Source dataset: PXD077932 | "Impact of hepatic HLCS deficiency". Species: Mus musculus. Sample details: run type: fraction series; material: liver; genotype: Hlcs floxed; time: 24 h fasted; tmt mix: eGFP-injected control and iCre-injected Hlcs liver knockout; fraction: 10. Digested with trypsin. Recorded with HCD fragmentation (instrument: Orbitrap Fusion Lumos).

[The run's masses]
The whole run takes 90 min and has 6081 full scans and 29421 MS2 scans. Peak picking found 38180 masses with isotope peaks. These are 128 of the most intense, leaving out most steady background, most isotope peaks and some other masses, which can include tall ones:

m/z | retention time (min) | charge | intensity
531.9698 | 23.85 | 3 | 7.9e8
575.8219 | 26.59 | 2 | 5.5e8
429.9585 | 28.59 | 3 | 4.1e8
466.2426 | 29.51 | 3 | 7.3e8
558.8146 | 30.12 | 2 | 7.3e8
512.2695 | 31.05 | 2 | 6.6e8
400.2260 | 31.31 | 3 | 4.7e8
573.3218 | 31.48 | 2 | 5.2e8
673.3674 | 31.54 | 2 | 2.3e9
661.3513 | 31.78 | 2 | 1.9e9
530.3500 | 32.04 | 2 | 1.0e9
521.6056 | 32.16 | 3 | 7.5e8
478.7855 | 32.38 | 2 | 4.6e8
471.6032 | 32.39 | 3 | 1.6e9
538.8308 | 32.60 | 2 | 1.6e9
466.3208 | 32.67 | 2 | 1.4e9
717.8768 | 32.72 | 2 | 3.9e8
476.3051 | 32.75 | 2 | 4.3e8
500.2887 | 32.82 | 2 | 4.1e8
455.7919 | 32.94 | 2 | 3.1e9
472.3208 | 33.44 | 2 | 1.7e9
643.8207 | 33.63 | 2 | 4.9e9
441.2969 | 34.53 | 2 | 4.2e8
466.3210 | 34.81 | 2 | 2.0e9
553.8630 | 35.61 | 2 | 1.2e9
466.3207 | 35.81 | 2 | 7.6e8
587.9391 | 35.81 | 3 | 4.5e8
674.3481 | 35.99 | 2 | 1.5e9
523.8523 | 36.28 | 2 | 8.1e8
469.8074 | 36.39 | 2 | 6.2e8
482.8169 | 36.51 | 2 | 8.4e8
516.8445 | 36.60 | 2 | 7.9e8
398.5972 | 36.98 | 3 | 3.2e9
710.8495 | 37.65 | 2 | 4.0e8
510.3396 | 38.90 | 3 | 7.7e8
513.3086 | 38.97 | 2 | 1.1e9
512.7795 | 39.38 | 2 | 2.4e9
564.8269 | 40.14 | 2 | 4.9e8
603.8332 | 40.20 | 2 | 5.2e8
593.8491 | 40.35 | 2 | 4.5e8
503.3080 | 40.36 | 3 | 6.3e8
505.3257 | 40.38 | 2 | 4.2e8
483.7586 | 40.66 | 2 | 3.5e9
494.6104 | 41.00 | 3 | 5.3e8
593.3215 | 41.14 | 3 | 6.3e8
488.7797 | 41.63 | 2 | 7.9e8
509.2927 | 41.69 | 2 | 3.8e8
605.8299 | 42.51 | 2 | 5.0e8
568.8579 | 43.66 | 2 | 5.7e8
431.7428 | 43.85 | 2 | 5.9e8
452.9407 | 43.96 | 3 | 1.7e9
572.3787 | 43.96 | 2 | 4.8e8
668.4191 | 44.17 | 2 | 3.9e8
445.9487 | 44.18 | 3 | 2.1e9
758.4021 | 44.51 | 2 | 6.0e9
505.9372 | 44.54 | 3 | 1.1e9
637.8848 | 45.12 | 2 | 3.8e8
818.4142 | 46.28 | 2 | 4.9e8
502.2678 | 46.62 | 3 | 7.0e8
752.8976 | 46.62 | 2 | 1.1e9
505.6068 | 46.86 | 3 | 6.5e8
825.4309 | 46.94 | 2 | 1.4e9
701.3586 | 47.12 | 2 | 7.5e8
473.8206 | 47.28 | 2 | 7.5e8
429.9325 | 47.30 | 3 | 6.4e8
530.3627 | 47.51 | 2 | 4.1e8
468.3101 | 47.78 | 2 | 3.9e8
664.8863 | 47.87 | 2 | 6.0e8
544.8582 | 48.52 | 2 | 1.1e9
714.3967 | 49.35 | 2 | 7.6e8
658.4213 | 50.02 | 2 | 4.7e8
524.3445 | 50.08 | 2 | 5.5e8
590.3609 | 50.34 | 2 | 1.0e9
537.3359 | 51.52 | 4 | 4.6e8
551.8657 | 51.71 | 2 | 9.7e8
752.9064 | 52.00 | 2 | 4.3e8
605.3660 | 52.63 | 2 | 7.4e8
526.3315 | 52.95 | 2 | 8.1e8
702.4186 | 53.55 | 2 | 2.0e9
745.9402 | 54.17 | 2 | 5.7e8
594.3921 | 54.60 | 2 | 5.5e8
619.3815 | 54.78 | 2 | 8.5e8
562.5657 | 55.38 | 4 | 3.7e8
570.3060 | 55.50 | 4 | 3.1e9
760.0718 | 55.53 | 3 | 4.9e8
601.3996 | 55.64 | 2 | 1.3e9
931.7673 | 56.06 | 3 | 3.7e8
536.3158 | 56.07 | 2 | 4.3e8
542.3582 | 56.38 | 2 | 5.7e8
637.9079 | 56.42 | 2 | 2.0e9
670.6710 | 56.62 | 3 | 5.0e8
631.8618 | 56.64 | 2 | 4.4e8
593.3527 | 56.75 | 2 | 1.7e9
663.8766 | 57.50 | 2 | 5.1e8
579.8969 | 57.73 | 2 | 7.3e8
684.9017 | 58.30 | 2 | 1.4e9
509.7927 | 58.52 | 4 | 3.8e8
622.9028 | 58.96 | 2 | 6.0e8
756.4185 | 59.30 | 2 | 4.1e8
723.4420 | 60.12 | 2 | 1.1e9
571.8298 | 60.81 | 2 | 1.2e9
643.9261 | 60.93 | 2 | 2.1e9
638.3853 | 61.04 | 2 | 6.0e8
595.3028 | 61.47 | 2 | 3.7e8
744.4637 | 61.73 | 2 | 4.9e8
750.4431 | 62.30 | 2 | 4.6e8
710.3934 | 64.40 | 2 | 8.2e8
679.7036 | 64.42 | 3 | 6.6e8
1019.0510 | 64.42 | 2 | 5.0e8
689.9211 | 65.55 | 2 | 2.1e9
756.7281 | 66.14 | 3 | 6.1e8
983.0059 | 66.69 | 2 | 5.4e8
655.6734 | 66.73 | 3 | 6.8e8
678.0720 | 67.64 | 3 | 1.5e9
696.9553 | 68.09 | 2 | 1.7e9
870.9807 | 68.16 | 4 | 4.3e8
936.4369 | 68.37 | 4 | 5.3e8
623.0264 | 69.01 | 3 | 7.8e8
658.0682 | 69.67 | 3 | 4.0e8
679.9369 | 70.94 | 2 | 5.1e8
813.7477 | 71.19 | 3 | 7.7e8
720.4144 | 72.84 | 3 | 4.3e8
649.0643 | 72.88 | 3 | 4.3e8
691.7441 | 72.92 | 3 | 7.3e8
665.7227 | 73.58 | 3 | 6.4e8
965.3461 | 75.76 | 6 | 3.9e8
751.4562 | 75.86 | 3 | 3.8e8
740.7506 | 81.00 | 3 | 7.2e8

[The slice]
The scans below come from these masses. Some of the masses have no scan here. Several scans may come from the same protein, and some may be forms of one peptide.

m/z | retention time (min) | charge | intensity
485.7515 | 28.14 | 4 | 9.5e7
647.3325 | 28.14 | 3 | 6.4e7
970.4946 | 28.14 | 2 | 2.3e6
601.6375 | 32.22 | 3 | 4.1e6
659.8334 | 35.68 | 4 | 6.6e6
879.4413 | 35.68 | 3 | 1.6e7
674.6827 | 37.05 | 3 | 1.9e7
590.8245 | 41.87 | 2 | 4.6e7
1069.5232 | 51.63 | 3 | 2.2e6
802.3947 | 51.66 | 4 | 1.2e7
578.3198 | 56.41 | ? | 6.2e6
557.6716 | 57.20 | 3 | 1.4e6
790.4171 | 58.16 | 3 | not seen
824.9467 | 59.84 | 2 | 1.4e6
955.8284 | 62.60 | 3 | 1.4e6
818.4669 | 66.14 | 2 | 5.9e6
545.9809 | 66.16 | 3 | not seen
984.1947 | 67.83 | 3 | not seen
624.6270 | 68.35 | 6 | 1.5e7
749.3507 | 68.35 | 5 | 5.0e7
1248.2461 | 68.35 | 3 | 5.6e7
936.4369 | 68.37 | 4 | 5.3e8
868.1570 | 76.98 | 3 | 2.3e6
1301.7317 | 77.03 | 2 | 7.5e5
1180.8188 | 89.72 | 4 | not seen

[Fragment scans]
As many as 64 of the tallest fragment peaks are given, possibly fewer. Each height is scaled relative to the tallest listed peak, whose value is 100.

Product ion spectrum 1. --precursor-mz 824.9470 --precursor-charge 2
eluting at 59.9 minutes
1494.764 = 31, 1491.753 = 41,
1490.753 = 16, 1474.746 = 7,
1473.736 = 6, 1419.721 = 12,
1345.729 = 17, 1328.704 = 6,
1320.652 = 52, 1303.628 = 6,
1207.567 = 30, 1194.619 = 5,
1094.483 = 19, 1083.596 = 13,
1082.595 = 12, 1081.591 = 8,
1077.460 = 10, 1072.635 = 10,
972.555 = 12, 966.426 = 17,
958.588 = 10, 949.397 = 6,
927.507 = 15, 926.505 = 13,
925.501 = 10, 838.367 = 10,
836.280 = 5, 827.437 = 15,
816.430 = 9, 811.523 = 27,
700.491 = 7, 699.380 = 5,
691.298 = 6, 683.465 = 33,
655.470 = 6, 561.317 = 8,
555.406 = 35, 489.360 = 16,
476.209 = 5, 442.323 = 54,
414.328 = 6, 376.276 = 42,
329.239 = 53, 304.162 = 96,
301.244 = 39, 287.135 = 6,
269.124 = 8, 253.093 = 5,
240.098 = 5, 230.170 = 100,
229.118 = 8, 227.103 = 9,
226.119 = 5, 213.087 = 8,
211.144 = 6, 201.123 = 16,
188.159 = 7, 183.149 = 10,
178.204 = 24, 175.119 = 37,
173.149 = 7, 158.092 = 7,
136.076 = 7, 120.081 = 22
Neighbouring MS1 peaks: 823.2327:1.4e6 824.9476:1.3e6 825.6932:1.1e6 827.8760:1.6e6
Peptide call: (tmt)-VLLQQFNTGDER
Probability: 0.99
Interpreted peaks: {"230.170": "cleaved tag", "304.162": "y2", "442.323": "b2", "329.239": "b1", "1320.652": "y11", "301.244": "a1", "175.119": "y1", "555.406": "b3", "683.465": "b4", "1207.567": "y10", "811.523": "b5", "120.081": "Imm-F", "1094.483": "y9", "1345.729": "b10", "966.426": "y8", "838.367": "y7", "958.588": "b6", "1072.635": "b7", "1077.460": "y9-NH3", "816.430": "prec-NH3 2+", "158.092": "y1-NH3", "287.135": "y2-NH3", "414.328": "a2", "949.397": "y8-NH3", "655.470": "a4", "1328.704": "b10-NH3", "691.298": "y6", "1303.628": "y11-NH3", "476.209": "y4"}

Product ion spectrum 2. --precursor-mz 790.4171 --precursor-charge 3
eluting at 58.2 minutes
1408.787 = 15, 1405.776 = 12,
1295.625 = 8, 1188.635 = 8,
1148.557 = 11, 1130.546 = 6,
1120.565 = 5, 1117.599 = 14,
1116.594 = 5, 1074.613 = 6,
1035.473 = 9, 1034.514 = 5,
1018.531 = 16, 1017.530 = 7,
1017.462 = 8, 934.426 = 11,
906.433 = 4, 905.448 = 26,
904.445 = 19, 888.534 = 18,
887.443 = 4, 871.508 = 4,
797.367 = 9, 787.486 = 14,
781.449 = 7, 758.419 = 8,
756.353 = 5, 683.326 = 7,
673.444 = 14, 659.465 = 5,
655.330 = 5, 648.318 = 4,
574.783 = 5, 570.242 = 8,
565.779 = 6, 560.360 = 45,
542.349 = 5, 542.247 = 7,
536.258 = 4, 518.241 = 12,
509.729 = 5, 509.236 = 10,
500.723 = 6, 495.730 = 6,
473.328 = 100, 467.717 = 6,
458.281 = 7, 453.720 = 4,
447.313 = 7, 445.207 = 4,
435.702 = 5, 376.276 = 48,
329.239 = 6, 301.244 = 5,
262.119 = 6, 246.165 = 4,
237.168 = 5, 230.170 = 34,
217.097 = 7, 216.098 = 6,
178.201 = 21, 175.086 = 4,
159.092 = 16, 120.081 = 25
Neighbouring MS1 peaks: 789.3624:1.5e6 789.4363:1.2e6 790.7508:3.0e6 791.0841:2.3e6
Peptide call: FNGGGHINHTIFWTNLSPK(tmt)
Probability: 0.99
Interpreted peaks: {"473.328": "y2", "376.276": "y1", "560.360": "y3", "230.170": "cleaved tag", "905.448": "b16 2+", "120.081": "Imm-F", "888.534": "y6", "159.092": "Imm-W", "787.486": "y5", "673.444": "y4", "518.241": "b10 2+", "934.426": "b9", "1148.557": "b11", "509.236": "b10-H2O 2+", "797.367": "b8", "1035.473": "b10", "1295.625": "b12", "570.242": "b6", "1017.462": "b10-H2O", "542.247": "a6", "683.326": "b7", "216.098": "internal TN", "1130.546": "b11-H2O", "1074.613": "y7", "467.717": "b9 2+", "262.119": "b2", "565.779": "b11-H2O 2+", "509.729": "b10-NH3 2+", "574.783": "b11 2+", "237.168": "y2 2+", "655.330": "a7", "542.349": "y3-H2O", "1120.565": "a11", "906.433": "a9", "648.318": "b12 2+", "871.508": "y6-NH3"}

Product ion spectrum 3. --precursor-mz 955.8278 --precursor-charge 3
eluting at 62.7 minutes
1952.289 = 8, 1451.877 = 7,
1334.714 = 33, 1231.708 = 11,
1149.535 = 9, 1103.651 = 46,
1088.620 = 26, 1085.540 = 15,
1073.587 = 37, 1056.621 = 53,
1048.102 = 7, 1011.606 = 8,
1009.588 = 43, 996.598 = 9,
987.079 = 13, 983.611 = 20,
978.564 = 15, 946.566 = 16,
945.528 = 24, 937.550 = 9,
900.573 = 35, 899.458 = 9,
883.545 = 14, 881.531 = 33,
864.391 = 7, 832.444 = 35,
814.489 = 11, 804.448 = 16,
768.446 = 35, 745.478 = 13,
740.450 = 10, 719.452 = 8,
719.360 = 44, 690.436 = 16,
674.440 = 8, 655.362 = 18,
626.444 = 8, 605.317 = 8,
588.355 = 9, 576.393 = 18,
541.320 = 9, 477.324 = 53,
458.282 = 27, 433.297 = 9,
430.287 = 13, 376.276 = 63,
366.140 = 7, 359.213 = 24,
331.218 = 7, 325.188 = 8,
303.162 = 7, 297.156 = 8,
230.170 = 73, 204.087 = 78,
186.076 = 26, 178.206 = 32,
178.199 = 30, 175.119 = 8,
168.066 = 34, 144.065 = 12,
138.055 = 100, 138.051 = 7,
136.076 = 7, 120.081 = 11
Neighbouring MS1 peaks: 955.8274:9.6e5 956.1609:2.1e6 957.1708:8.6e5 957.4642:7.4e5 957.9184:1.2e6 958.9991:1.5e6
Peptide call: (tmt)-EVM(ox)NLLQPLN(HexNAc2Hex3)VTK(tmt)
Probability: 0.90
Interpreted peaks: {"138.055": "oxonium HexNAc fragment", "204.087": "oxonium HexNAc", "230.170": "cleaved tag", "376.276": "y1", "477.324": "y2", "719.360": "b4", "1009.588": "b7-CH4SO", "1073.587": "b7", "900.573": "y6", "768.446": "b5-CH4SO", "832.444": "b5", "168.066": "oxonium HexNAc-2H2O", "881.531": "b6-CH4SO", "458.282": "b2", "1088.620": "Y1 2+", "186.076": "oxonium HexNAc-H2O", "945.528": "b6", "359.213": "b1", "655.362": "b4-CH4SO", "576.393": "y3", "690.436": "y4", "804.448": "a5", "883.545": "y6-NH3", "430.287": "a2", "987.079": "Y0 2+", "144.065": "oxonium HexNAc fragment", "541.320": "b3-CH4SO", "605.317": "b3", "325.188": "internal PLN", "1011.606": "y7-NH3", "331.218": "a1", "1451.877": "y11-CH4SO", "366.140": "oxonium HexHexNAc"}

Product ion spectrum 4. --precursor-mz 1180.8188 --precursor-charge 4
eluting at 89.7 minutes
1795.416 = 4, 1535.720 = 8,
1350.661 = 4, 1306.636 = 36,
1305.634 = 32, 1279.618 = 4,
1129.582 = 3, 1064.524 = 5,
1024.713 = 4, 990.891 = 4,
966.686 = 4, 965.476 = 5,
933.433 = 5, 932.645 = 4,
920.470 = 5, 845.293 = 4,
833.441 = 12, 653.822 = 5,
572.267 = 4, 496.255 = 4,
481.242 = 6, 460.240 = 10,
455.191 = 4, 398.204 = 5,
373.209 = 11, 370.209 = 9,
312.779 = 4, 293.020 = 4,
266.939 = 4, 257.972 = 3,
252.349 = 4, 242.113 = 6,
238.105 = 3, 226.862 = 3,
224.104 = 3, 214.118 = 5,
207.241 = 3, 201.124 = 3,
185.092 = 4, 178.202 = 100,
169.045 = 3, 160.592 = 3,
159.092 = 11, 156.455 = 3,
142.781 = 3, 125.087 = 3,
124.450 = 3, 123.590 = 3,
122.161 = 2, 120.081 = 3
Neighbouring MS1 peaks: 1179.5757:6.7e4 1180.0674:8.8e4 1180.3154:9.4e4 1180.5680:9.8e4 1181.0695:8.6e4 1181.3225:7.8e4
Peptide call: not identified

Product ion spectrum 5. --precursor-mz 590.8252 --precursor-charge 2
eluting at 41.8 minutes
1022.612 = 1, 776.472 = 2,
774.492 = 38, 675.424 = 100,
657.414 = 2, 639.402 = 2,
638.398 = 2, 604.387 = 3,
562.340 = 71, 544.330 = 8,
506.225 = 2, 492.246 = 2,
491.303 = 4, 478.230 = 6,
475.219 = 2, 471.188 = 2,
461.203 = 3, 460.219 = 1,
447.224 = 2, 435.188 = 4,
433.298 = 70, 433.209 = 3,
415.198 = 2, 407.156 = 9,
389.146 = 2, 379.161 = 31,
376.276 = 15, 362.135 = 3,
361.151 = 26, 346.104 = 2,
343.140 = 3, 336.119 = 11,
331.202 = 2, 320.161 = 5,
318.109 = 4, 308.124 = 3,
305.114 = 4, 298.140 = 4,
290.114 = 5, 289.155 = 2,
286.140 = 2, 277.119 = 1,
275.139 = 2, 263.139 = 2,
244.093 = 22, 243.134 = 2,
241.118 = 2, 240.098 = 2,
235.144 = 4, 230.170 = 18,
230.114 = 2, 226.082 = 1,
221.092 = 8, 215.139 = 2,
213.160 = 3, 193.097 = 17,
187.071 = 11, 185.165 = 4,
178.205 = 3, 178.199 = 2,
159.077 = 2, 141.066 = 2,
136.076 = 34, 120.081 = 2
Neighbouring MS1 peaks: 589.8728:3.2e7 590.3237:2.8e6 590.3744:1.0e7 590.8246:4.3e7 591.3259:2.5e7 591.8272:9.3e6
Peptide call: ADGYVLEGK(tmt)
Probability: 0.99
Interpreted peaks: {"675.424": "y4", "562.340": "y3", "433.298": "y2", "774.492": "y5", "136.076": "Imm-Y", "379.161": "a4", "244.093": "b3", "230.170": "cleaved tag", "193.097": "internal GY-CO", "376.276": "y1", "336.119": "internal DGY", "187.071": "b2", "407.156": "b4", "544.330": "y3-H2O", "221.092": "internal GY", "478.230": "a5", "320.161": "internal GYV", "185.165": "internal VL-CO", "235.144": "internal YV-CO", "435.188": "internal DGYV", "213.160": "internal VL", "389.146": "b4-H2O", "263.139": "internal YV", "243.134": "internal LE", "159.077": "a2", "215.139": "internal LE-CO", "657.414": "y4-H2O", "506.225": "b5", "226.082": "b3-H2O"}

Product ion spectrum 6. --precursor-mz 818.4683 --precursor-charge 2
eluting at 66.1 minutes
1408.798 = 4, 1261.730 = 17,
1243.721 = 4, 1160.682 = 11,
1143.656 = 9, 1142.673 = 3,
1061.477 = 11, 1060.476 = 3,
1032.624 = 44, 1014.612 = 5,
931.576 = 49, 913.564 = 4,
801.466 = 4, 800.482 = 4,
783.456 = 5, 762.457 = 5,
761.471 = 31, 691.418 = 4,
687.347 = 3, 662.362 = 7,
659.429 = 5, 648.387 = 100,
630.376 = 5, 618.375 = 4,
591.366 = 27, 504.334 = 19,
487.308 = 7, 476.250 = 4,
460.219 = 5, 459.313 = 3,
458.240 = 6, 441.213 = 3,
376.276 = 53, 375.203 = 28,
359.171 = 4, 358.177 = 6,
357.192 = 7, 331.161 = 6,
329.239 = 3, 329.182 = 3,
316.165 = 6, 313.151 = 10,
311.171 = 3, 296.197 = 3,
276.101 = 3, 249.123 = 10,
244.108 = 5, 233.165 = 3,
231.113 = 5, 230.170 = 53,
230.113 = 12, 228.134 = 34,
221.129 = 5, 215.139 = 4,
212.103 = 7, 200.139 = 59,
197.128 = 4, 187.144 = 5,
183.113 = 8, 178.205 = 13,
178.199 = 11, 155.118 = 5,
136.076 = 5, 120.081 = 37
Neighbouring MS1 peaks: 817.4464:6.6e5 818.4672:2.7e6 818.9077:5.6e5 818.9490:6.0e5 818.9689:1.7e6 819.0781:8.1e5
Peptide call: NLFTQTLGLGSQK(tmt)
Probability: 0.99
Interpreted peaks: {"648.387": "y4", "200.139": "a2", "230.170": "cleaved tag", "376.276": "y1", "931.576": "y7", "1032.624": "y8", "120.081": "Imm-F", "228.134": "b2", "761.471": "y5", "375.203": "b3", "591.366": "y3", "504.334": "y2", "1261.730": "y10", "230.113": "internal TQ", "1160.682": "y9", "313.151": "internal TQT-H2O", "249.123": "internal FT", "1143.656": "y9-NH3", "487.308": "y2-NH3", "357.192": "b3-H2O", "212.103": "internal TQ-H2O", "331.161": "internal TQT", "458.240": "b4-H2O", "358.177": "b3-NH3", "221.129": "internal FT-CO", "1014.612": "y8-H2O", "187.144": "internal TL-CO", "630.376": "y4-H2O", "231.113": "internal FT-H2O", "800.482": "y6-H2O", "1408.798": "y11", "476.250": "b4", "197.128": "internal TL-H2O", "913.564": "y7-H2O", "801.466": "y6-NH3", "215.139": "internal TL", "1243.721": "y10-H2O", "1142.673": "y9-H2O", "687.347": "b6-H2O"}

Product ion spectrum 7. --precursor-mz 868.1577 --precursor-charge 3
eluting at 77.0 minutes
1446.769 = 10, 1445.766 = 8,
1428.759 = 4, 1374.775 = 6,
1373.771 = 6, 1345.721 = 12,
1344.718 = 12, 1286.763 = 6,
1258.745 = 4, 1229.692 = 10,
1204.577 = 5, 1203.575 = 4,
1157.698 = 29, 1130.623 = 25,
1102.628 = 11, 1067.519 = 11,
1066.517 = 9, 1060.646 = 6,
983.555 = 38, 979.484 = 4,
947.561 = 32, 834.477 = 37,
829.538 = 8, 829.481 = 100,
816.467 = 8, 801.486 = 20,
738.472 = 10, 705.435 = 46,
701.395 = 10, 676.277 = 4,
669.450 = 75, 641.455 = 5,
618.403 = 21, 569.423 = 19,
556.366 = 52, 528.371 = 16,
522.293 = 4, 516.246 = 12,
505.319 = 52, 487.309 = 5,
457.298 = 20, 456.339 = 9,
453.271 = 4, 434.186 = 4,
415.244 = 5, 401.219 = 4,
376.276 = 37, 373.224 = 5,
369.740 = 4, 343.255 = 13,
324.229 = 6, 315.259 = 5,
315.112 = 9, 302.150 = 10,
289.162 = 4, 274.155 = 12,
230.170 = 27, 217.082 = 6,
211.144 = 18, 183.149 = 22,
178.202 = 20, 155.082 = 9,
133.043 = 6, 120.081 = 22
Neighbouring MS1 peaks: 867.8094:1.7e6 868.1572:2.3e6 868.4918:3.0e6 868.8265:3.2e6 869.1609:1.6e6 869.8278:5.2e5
Peptide call: (tmt)-LNVIC(cam)PGFVDTPILESIEK(tmt)
Probability: 0.99
Interpreted peaks: {"829.481": "b5", "669.450": "b4", "556.366": "b3", "505.319": "y2", "705.435": "y4", "983.555": "b7", "376.276": "y1", "834.477": "y5", "947.561": "y6", "1157.698": "y8", "230.170": "cleaved tag", "1130.623": "b8", "183.149": "internal PI-CO", "120.081": "Imm-F", "618.403": "y3", "801.486": "a5", "457.298": "b2", "211.144": "internal PI", "528.371": "a3", "343.255": "b1", "1345.721": "b10 iso1", "516.246": "internal PGFVD", "1344.718": "b10", "1102.628": "a8", "1229.692": "b9", "1446.769": "b11 iso1", "302.150": "internal PGF", "315.112": "internal C(cam)PG", "155.082": "internal PG", "816.467": "y5-H2O", "1445.766": "b11", "324.229": "internal PIL", "217.082": "internal DT", "1374.775": "y10 iso1", "1373.771": "y10", "133.043": "Imm-C(cam)", "1060.646": "y7", "315.259": "a1", "641.455": "a4", "487.309": "y2-H2O", "401.219": "internal PGFV", "1258.745": "y9", "453.271": "internal PILE"}
Likely interfering peptide: (tmt)-LILPYVELDLHSYDLGIENR (3+, m/z 867.81): y2 289.162, b2 456.339, b3 569.423, y6 701.395, b5 829.538, y8 979.484, y9 1066.517, y10 1203.575

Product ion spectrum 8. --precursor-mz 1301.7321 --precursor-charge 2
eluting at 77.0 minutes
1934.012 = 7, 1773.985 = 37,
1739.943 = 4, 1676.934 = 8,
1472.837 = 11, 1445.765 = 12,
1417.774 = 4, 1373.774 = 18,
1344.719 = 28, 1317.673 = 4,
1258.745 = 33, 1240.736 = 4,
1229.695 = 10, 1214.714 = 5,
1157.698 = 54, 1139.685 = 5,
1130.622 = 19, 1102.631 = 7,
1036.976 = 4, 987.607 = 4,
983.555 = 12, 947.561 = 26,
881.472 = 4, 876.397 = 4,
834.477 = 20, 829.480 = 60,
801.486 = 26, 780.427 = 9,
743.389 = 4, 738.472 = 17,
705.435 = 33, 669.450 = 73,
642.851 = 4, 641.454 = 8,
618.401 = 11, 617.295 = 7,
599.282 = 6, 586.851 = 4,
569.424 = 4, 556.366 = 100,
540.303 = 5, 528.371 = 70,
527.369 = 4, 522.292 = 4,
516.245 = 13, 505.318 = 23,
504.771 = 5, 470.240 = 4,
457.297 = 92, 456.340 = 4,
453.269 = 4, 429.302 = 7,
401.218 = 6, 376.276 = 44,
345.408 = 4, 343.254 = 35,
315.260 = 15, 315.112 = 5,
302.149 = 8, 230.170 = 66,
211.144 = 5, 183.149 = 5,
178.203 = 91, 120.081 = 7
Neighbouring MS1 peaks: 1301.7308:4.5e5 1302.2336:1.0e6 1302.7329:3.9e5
The same neutral mass as scan 7, in a different charge state and at about the same time. Shared peaks include that scan's y2, y3, y4, y5, y6, y8, y9 and y10.
Peptide call: (tmt)-LNVIC(cam)PGFVDTPILESIEK(tmt)
Probability: 0.99
Interpreted peaks: {"556.366": "b3", "457.297": "b2", "669.450": "b4", "528.371": "a3", "230.170": "cleaved tag", "829.480": "b5", "1157.698": "y8", "376.276": "y1", "1773.985": "y14", "343.254": "b1", "705.435": "y4", "1258.745": "y9", "1344.719": "b10", "801.486": "a5", "947.561": "y6", "505.318": "y2", "834.477": "y5", "1130.622": "b8", "1373.774": "y10", "315.260": "a1", "516.245": "internal PGFVD", "983.555": "b7", "1445.765": "b11", "1472.837": "y11", "618.401": "y3", "1229.695": "b9", "641.454": "a4", "302.149": "internal PGF", "1676.934": "y13", "429.302": "a2", "1102.631": "a8", "1934.012": "y15", "120.081": "Imm-F", "617.295": "internal PGFVDT", "401.218": "internal PGFV", "315.112": "internal C(cam)PG", "211.144": "internal PI", "540.303": "internal PILES", "1139.685": "y8-H2O", "183.149": "internal PI-CO", "1240.736": "y9-H2O", "470.240": "internal VIC(cam)P", "453.269": "internal PILE", "1417.774": "a11"}

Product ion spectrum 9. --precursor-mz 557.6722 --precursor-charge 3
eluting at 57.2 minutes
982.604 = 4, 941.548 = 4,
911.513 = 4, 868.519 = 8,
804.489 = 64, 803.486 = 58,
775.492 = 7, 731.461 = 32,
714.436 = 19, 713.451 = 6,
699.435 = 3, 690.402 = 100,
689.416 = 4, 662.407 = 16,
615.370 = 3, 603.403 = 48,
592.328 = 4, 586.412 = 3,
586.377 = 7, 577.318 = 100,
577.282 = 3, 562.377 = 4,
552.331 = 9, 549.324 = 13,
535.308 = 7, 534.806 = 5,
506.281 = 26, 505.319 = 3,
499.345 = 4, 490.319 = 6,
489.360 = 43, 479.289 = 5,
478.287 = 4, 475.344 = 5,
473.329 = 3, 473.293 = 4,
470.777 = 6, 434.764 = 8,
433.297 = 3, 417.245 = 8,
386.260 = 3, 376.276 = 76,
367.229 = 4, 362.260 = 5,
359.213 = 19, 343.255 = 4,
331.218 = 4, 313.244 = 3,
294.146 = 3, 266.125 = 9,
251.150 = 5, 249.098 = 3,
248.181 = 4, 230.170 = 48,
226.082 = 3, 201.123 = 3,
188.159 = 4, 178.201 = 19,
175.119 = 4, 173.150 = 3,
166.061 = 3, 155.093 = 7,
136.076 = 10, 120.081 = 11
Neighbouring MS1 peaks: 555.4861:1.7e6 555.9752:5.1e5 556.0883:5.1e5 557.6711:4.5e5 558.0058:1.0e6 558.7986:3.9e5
Peptide call: (tmt)-EFAILHQNLK(tmt)
Probability: 0.99
Interpreted peaks: {"577.318": "b3", "690.402": "b4", "376.276": "y1", "803.486": "b5", "603.403": "y3", "230.170": "cleaved tag", "489.360": "y2", "731.461": "y4", "506.281": "b2", "359.213": "b1", "714.436": "y4-NH3", "662.407": "a4", "549.324": "a3", "120.081": "Imm-F", "266.125": "internal HQ", "868.519": "y5", "434.764": "y5 2+", "586.377": "y3-NH3", "775.492": "a5", "535.308": "b7 2+ iso1", "713.451": "y4-H2O", "470.777": "b6 2+", "534.806": "b7 2+", "251.150": "internal LH", "331.218": "a1", "478.287": "a2"}

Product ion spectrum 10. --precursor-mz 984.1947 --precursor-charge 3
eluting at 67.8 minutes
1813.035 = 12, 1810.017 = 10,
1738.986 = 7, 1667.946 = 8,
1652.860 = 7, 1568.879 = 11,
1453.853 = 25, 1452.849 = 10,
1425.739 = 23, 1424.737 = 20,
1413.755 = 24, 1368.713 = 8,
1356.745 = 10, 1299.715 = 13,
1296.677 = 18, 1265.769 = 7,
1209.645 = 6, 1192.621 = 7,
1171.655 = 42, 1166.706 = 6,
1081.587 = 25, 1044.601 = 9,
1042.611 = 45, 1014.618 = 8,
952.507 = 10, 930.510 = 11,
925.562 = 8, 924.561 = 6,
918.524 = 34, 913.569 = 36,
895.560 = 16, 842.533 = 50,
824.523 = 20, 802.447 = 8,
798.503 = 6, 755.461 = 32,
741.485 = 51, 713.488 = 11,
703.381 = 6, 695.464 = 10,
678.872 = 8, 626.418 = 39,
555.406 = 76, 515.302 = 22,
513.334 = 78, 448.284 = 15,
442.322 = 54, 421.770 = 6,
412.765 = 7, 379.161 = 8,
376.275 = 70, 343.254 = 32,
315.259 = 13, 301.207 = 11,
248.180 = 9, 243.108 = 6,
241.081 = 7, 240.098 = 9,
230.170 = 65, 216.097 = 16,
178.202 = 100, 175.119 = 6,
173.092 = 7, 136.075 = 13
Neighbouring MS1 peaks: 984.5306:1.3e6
Peptide call: (tmt)-LVLWTAEEQGGIGASQYYELHK(tmt)
Probability: 0.99
Interpreted peaks: {"513.334": "y2", "555.406": "b3", "376.275": "y1", "230.170": "cleaved tag", "442.322": "b2", "741.485": "b4", "842.533": "b5", "1042.611": "b7", "1171.655": "b8", "626.418": "y3", "913.569": "b6", "918.524": "y5", "343.254": "b1", "755.461": "y4", "1081.587": "y6", "1413.755": "b11", "1425.739": "y10 iso1", "824.523": "b5-H2O", "1424.737": "y10", "1296.677": "y8", "895.560": "b6-H2O", "216.097": "internal SQ", "315.259": "a1", "136.075": "Imm-Y", "1299.715": "b9", "713.488": "a4", "1356.745": "b10", "1014.618": "a7", "379.161": "internal SQY", "173.092": "internal TA", "1192.621": "y7-NH3", "1209.645": "y7", "243.108": "internal QGG"}

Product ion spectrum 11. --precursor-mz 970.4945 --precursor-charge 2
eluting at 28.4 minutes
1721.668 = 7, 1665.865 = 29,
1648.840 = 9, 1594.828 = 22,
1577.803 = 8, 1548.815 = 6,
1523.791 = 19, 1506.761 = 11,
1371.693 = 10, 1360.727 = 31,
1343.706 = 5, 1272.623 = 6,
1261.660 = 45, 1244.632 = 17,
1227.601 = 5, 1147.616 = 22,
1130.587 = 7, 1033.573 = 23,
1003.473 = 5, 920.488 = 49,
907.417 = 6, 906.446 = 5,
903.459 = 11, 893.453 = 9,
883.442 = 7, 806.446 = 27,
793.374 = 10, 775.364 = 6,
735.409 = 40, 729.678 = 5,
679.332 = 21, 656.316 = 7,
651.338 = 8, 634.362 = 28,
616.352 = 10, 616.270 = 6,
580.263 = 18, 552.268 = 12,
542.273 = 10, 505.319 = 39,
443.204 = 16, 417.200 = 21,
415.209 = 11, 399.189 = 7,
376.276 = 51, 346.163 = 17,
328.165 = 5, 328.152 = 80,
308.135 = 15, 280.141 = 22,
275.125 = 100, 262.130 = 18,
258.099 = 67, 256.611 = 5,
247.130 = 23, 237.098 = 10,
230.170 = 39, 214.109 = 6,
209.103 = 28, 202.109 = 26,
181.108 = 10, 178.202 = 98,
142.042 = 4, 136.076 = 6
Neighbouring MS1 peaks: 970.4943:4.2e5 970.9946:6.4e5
Peptide call: HHAAYVNNLNATEEK(tmt)
Probability: 0.99
Interpreted peaks: {"275.125": "b2", "328.152": "b3-H2O", "376.276": "y1", "920.488": "y6", "1261.660": "y9", "735.409": "y4", "505.319": "y2", "230.170": "cleaved tag", "1360.727": "y10", "1665.865": "y13", "209.103": "internal HA", "634.362": "y3", "806.446": "y5", "247.130": "a2", "1033.573": "y7", "280.141": "internal HAA", "1147.616": "y8", "1594.828": "y12", "417.200": "b4", "679.332": "b6", "1523.791": "y11", "580.263": "b5", "346.163": "b3", "1244.632": "y9-NH3", "443.204": "internal HAAY", "552.268": "a5", "903.459": "y6-NH3", "1506.761": "y11-NH3", "181.108": "internal HA-CO", "793.374": "b7", "616.352": "y3-H2O", "1648.840": "y13-NH3", "893.453": "y14-NH3 2+", "651.338": "a6", "1577.803": "y12-NH3", "399.189": "b4-H2O", "1130.587": "y8-NH3", "136.076": "Imm-Y", "775.364": "b7-H2O", "907.417": "b8", "1343.706": "y10-NH3", "328.165": "internal VNN", "1003.473": "b9-NH3"}

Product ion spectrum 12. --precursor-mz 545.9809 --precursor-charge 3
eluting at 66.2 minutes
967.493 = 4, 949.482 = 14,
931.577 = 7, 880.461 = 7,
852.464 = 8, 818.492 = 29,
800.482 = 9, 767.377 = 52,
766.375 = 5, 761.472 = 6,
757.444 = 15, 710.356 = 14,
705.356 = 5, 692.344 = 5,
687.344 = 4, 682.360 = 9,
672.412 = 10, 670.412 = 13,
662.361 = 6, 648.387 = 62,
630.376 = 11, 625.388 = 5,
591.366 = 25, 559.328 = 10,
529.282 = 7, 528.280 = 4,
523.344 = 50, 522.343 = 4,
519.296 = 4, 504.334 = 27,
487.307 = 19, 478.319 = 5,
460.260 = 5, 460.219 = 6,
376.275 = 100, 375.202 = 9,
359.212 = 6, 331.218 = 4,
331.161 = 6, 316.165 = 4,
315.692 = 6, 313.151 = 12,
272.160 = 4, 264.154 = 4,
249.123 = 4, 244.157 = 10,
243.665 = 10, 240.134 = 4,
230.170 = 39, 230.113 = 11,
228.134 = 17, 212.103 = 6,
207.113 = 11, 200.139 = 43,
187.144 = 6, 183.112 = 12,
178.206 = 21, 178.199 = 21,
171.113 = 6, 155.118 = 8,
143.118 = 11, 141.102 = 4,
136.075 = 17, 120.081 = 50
Same neutral mass as scan 6, at another charge and at about the same time. The peaks in common include that scan's b2, b3, y1, y2, y3, y4, y5 and y7.
Peptide call: NLFTQTLGLGSQK(tmt)
Probability: 0.99
Interpreted peaks: {"376.275": "y1", "648.387": "y4", "120.081": "Imm-F", "200.139": "a2", "230.170": "cleaved tag", "818.492": "y6", "504.334": "y2", "591.366": "y3", "487.307": "y2-NH3", "228.134": "b2", "313.151": "internal TQT-H2O", "230.113": "internal TQ", "143.118": "internal LG-CO", "630.376": "y4-H2O", "244.157": "y2-NH3 2+", "800.482": "y6-H2O", "375.202": "b3", "931.577": "y7", "761.472": "y5", "315.692": "y4-H2O 2+", "171.113": "internal LG", "212.103": "internal TQ-H2O", "331.161": "internal TQT", "705.356": "b6", "249.123": "internal FT", "687.344": "b6-H2O", "272.160": "internal TLG"}

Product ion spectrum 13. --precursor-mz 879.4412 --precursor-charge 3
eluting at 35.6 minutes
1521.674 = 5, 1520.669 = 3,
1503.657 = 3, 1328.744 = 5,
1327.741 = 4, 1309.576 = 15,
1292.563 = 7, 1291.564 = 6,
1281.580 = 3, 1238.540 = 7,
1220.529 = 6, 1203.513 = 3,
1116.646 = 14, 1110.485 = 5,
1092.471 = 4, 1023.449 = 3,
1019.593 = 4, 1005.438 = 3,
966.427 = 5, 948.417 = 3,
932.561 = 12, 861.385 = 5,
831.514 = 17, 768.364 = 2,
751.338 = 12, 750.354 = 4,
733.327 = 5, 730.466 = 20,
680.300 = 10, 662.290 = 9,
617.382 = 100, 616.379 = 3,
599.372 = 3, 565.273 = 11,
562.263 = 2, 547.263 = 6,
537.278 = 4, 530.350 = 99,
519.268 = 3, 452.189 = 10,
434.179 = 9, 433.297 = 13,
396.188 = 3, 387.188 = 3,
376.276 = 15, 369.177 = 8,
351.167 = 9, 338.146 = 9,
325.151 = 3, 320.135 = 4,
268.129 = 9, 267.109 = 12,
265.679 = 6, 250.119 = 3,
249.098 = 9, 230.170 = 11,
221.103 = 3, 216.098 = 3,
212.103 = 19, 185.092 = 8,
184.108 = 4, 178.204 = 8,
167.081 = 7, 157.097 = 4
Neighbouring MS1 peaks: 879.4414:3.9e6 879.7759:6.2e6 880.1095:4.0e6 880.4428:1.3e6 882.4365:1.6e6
Peptide call: EHANIDAQSGSQAPNPSTTISPGK(tmt)
Probability: 0.99
Interpreted peaks: {"617.382": "y4", "530.350": "y3", "730.466": "y5", "212.103": "internal PN", "831.514": "y6", "376.276": "y1", "1309.576": "b13", "1116.646": "y9", "433.297": "y2", "932.561": "y7", "267.109": "b2", "751.338": "b7", "565.273": "b5", "230.170": "cleaved tag", "680.300": "b6", "452.189": "b4", "338.146": "b3", "434.179": "b4-H2O", "662.290": "b6-H2O", "249.098": "b2-H2O", "185.092": "internal PS", "1292.563": "b13-H2O iso1", "1238.540": "b12", "167.081": "internal PS-H2O", "265.679": "y3 2+", "1220.529": "b12-H2O", "547.263": "b5-H2O", "1291.564": "b13-H2O", "1328.744": "y11 iso1", "966.427": "b9", "861.385": "b8-H2O", "1110.485": "b11", "1521.674": "b15 iso1", "733.327": "b7-H2O", "1327.741": "y11", "320.135": "b3-H2O", "184.108": "internal PN-CO", "157.097": "internal PS-CO", "1019.593": "y8", "537.278": "a5", "1092.471": "b11-H2O", "1520.669": "b15", "1281.580": "a13", "1023.449": "b10", "387.188": "internal PSTT", "396.188": "internal PNPS", "948.417": "b9-H2O", "1005.438": "b10-H2O", "216.098": "internal QS", "599.372": "y4-H2O", "1503.657": "b15-NH3"}

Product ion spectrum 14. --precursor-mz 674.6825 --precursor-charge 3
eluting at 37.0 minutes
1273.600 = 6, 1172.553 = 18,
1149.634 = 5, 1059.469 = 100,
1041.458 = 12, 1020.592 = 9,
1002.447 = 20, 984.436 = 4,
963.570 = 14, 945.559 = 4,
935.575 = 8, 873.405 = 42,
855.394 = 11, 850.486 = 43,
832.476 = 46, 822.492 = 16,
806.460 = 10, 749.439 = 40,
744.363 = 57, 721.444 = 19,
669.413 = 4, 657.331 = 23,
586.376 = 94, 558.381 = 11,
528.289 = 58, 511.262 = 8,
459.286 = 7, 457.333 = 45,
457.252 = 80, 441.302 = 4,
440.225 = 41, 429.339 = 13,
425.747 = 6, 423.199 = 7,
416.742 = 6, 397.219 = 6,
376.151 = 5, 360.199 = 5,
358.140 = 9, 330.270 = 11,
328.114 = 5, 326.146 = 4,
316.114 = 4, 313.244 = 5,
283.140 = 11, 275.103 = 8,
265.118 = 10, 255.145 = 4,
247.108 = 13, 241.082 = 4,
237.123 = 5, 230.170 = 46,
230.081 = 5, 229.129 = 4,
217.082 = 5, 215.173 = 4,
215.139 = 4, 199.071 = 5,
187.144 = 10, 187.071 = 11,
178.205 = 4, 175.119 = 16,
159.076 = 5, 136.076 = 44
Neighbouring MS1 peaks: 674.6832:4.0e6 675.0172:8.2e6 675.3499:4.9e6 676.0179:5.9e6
Peptide call: K(tmt)VEYTLGEESEAPGQR
Probability: 0.99
Interpreted peaks: {"1059.469": "y10", "586.376": "b3", "457.252": "y4", "528.289": "y5", "744.363": "y7", "230.170": "cleaved tag", "832.476": "b5-H2O", "457.333": "b2", "136.076": "Imm-Y", "850.486": "b5", "873.405": "y8", "440.225": "y4-NH3", "749.439": "b4", "657.331": "y6", "1002.447": "y9", "721.444": "a4", "1172.553": "y11", "822.492": "a5", "175.119": "y1", "963.570": "b6", "247.108": "internal YT-H2O", "429.339": "a2", "1041.458": "y10-H2O", "558.381": "a3", "330.270": "a1", "283.140": "internal PGQ", "187.071": "internal GE", "855.394": "y8-H2O", "265.118": "internal YT", "187.144": "internal TL-CO", "1020.592": "b7", "935.575": "a6", "511.262": "y5-NH3", "425.747": "b5 2+", "1273.600": "y12", "416.742": "b5-H2O 2+", "199.071": "internal ES-H2O", "217.082": "internal ES", "1149.634": "b8", "360.199": "y3", "237.123": "internal YT-CO", "159.076": "internal GE-CO", "229.129": "y4 2+", "316.114": "internal GEE", "945.559": "b6-H2O", "984.436": "y9-H2O", "215.139": "internal TL"}

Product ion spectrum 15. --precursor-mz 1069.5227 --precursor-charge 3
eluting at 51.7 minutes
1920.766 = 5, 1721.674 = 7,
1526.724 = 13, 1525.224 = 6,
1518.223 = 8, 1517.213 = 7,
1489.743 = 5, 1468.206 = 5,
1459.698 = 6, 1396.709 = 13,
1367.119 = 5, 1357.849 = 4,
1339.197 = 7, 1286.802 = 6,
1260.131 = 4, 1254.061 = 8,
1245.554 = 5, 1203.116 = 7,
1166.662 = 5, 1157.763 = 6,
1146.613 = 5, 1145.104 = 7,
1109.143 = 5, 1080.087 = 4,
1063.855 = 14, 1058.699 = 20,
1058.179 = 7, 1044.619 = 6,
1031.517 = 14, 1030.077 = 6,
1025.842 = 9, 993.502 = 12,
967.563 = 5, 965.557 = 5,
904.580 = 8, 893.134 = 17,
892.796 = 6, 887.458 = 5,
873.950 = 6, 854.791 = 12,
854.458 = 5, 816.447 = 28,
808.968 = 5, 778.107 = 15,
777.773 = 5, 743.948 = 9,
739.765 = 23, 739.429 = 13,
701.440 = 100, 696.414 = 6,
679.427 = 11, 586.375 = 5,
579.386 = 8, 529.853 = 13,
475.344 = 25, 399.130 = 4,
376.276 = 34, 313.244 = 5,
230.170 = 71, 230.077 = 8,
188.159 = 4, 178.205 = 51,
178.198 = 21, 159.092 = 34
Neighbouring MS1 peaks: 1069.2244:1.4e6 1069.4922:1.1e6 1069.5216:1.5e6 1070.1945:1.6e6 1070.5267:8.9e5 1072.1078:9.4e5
Peptide call: DNWDDDDDENK(tmt)EEAEVK(tmt)PEVK(tmt)
Probability: 0.90
Interpreted peaks: {"701.440": "y4", "230.170": "cleaved tag", "159.092": "Imm-W", "376.276": "y1", "475.344": "y2", "1058.699": "y5", "1063.855": "prec-NH3 3+", "529.853": "y5 2+", "679.427": "y8 2+", "743.948": "y9 2+", "230.077": "b2", "579.386": "y6 2+", "1157.763": "y6", "1286.802": "y7", "586.375": "y3-H2O", "1920.766": "b14", "399.130": "b3-NH3", "1357.849": "y8"}

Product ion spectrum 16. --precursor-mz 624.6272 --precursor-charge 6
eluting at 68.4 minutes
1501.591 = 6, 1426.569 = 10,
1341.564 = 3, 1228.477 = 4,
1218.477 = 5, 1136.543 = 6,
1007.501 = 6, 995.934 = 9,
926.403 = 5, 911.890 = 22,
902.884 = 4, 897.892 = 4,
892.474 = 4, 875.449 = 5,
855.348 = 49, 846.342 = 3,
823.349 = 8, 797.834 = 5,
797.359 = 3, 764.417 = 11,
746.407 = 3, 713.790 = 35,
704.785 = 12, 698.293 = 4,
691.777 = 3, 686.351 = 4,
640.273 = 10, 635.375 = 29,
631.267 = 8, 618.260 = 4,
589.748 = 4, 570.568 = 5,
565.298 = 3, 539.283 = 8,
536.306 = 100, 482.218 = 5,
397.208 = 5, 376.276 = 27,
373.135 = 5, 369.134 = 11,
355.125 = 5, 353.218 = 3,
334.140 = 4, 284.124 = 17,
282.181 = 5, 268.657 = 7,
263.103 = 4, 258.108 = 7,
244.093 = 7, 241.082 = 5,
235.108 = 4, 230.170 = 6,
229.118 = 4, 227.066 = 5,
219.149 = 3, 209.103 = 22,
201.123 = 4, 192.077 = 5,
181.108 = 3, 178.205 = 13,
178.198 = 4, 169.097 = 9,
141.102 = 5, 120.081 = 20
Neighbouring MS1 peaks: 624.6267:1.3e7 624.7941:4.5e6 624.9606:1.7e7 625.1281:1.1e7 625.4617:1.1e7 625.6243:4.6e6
Peptide call: AHC(cam)LSEVEHDTM(ox)PADLPAIAADFVEDQEVC(cam)K(tmt)
Probability: 0.99
Interpreted peaks: {"536.306": "y2", "855.348": "b15 2+", "713.790": "b12 2+", "635.375": "y3", "376.276": "y1", "209.103": "b2", "911.890": "b16 2+", "120.081": "Imm-F", "284.124": "internal PAD", "704.785": "b12-H2O 2+", "764.417": "y4", "369.134": "b3", "1426.569": "b12", "640.273": "b11 2+", "995.934": "b18 2+", "169.097": "internal PA", "631.267": "b11-H2O 2+", "539.283": "internal PAIAAD", "268.657": "y2 2+", "258.108": "internal QE", "244.093": "internal DQ", "230.170": "cleaved tag", "1136.543": "y7", "1007.501": "y6", "373.135": "internal EDQ", "355.125": "internal EDQ-H2O", "282.181": "internal LPA", "397.208": "internal PADL", "570.568": "b15 3+", "797.834": "b14 2+", "141.102": "internal PA-CO", "482.218": "b4", "926.403": "b8", "875.449": "y5-NH3", "589.748": "b10 2+", "892.474": "y5", "201.123": "internal LS", "235.108": "internal DF-CO", "263.103": "internal DF", "334.140": "internal ADF", "229.118": "internal EV", "698.293": "b6", "902.884": "b16-H2O 2+", "353.218": "internal PAIA", "181.108": "a2", "797.359": "b7", "746.407": "y4-H2O", "565.298": "internal PADLPA", "846.342": "b15-H2O 2+"}

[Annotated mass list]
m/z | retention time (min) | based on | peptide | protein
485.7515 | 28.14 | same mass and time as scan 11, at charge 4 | HHAAYVNNLNATEEK(tmt) | Sod2
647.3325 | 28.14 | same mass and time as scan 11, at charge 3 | HHAAYVNNLNATEEK(tmt) | Sod2
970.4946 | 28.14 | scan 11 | HHAAYVNNLNATEEK(tmt) | Sod2
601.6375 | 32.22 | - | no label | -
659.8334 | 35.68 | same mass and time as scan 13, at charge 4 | EHANIDAQSGSQAPNPSTTISPGK(tmt) | Sirt2
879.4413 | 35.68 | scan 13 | EHANIDAQSGSQAPNPSTTISPGK(tmt) | Sirt2
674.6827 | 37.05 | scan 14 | K(tmt)VEYTLGEESEAPGQR | Eif4g1
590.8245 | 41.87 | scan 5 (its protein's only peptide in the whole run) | ADGYVLEGK(tmt) | Rps8 (rests on one peptide)
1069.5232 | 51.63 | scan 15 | DNWDDDDDENK(tmt)EEAEVK(tmt)PEVK(tmt) | Eif3j1 (or a close relative)
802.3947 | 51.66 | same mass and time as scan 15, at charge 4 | DNWDDDDDENK(tmt)EEAEVK(tmt)PEVK(tmt) | Eif3j1 (or a close relative)
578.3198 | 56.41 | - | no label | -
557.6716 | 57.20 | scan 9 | (tmt)-EFAILHQNLK(tmt) | Snx27
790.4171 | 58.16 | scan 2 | FNGGGHINHTIFWTNLSPK(tmt) | Sod2
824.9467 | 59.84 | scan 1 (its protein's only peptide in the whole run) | (tmt)-VLLQQFNTGDER | Rapgef4 (rests on one peptide)
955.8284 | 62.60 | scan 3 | (tmt)-EVM(ox)NLLQPLN(HexNAc2Hex3)VTK(tmt) | Cpq
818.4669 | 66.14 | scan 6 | NLFTQTLGLGSQK(tmt) | Sirt2
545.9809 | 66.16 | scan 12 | NLFTQTLGLGSQK(tmt) | Sirt2
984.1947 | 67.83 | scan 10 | (tmt)-LVLWTAEEQGGIGASQYYELHK(tmt) | Cpq
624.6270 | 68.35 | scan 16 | AHC(cam)LSEVEHDTM(ox)PADLPAIAADFVEDQEVC(cam)K(tmt) | Alb
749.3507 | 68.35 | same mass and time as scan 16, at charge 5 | AHC(cam)LSEVEHDTM(ox)PADLPAIAADFVEDQEVC(cam)K(tmt) | Alb
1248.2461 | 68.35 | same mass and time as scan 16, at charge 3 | AHC(cam)LSEVEHDTM(ox)PADLPAIAADFVEDQEVC(cam)K(tmt) | Alb
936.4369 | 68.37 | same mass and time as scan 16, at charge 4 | AHC(cam)LSEVEHDTM(ox)PADLPAIAADFVEDQEVC(cam)K(tmt) | Alb
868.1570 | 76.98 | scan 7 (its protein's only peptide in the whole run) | (tmt)-LNVIC(cam)PGFVDTPILESIEK(tmt) | Hpgd (rests on one peptide)
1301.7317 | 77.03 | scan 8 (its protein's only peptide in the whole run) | (tmt)-LNVIC(cam)PGFVDTPILESIEK(tmt) | Hpgd (rests on one peptide)
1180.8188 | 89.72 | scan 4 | no label | -

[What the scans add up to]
- Scans 2 and 11: 2 peptides of Superoxide dismutase [Mn], mitochondrial (Sod2, P09671). These scans cover residues 54-68 and 90-108 of its 222 residues.
- Scans 3 and 10: 2 peptides of Carboxypeptidase Q (Cpq, Q9WVJ3). These scans cover residues 328-349 and 385-397 of its 470 residues.
- Scans 6, 12 and 13: 2 peptides of NAD-dependent protein deacetylase sirtuin-2 (Sirt2, Q8VDQ8). These scans cover residues 43-55 and 348-371 of its 389 residues.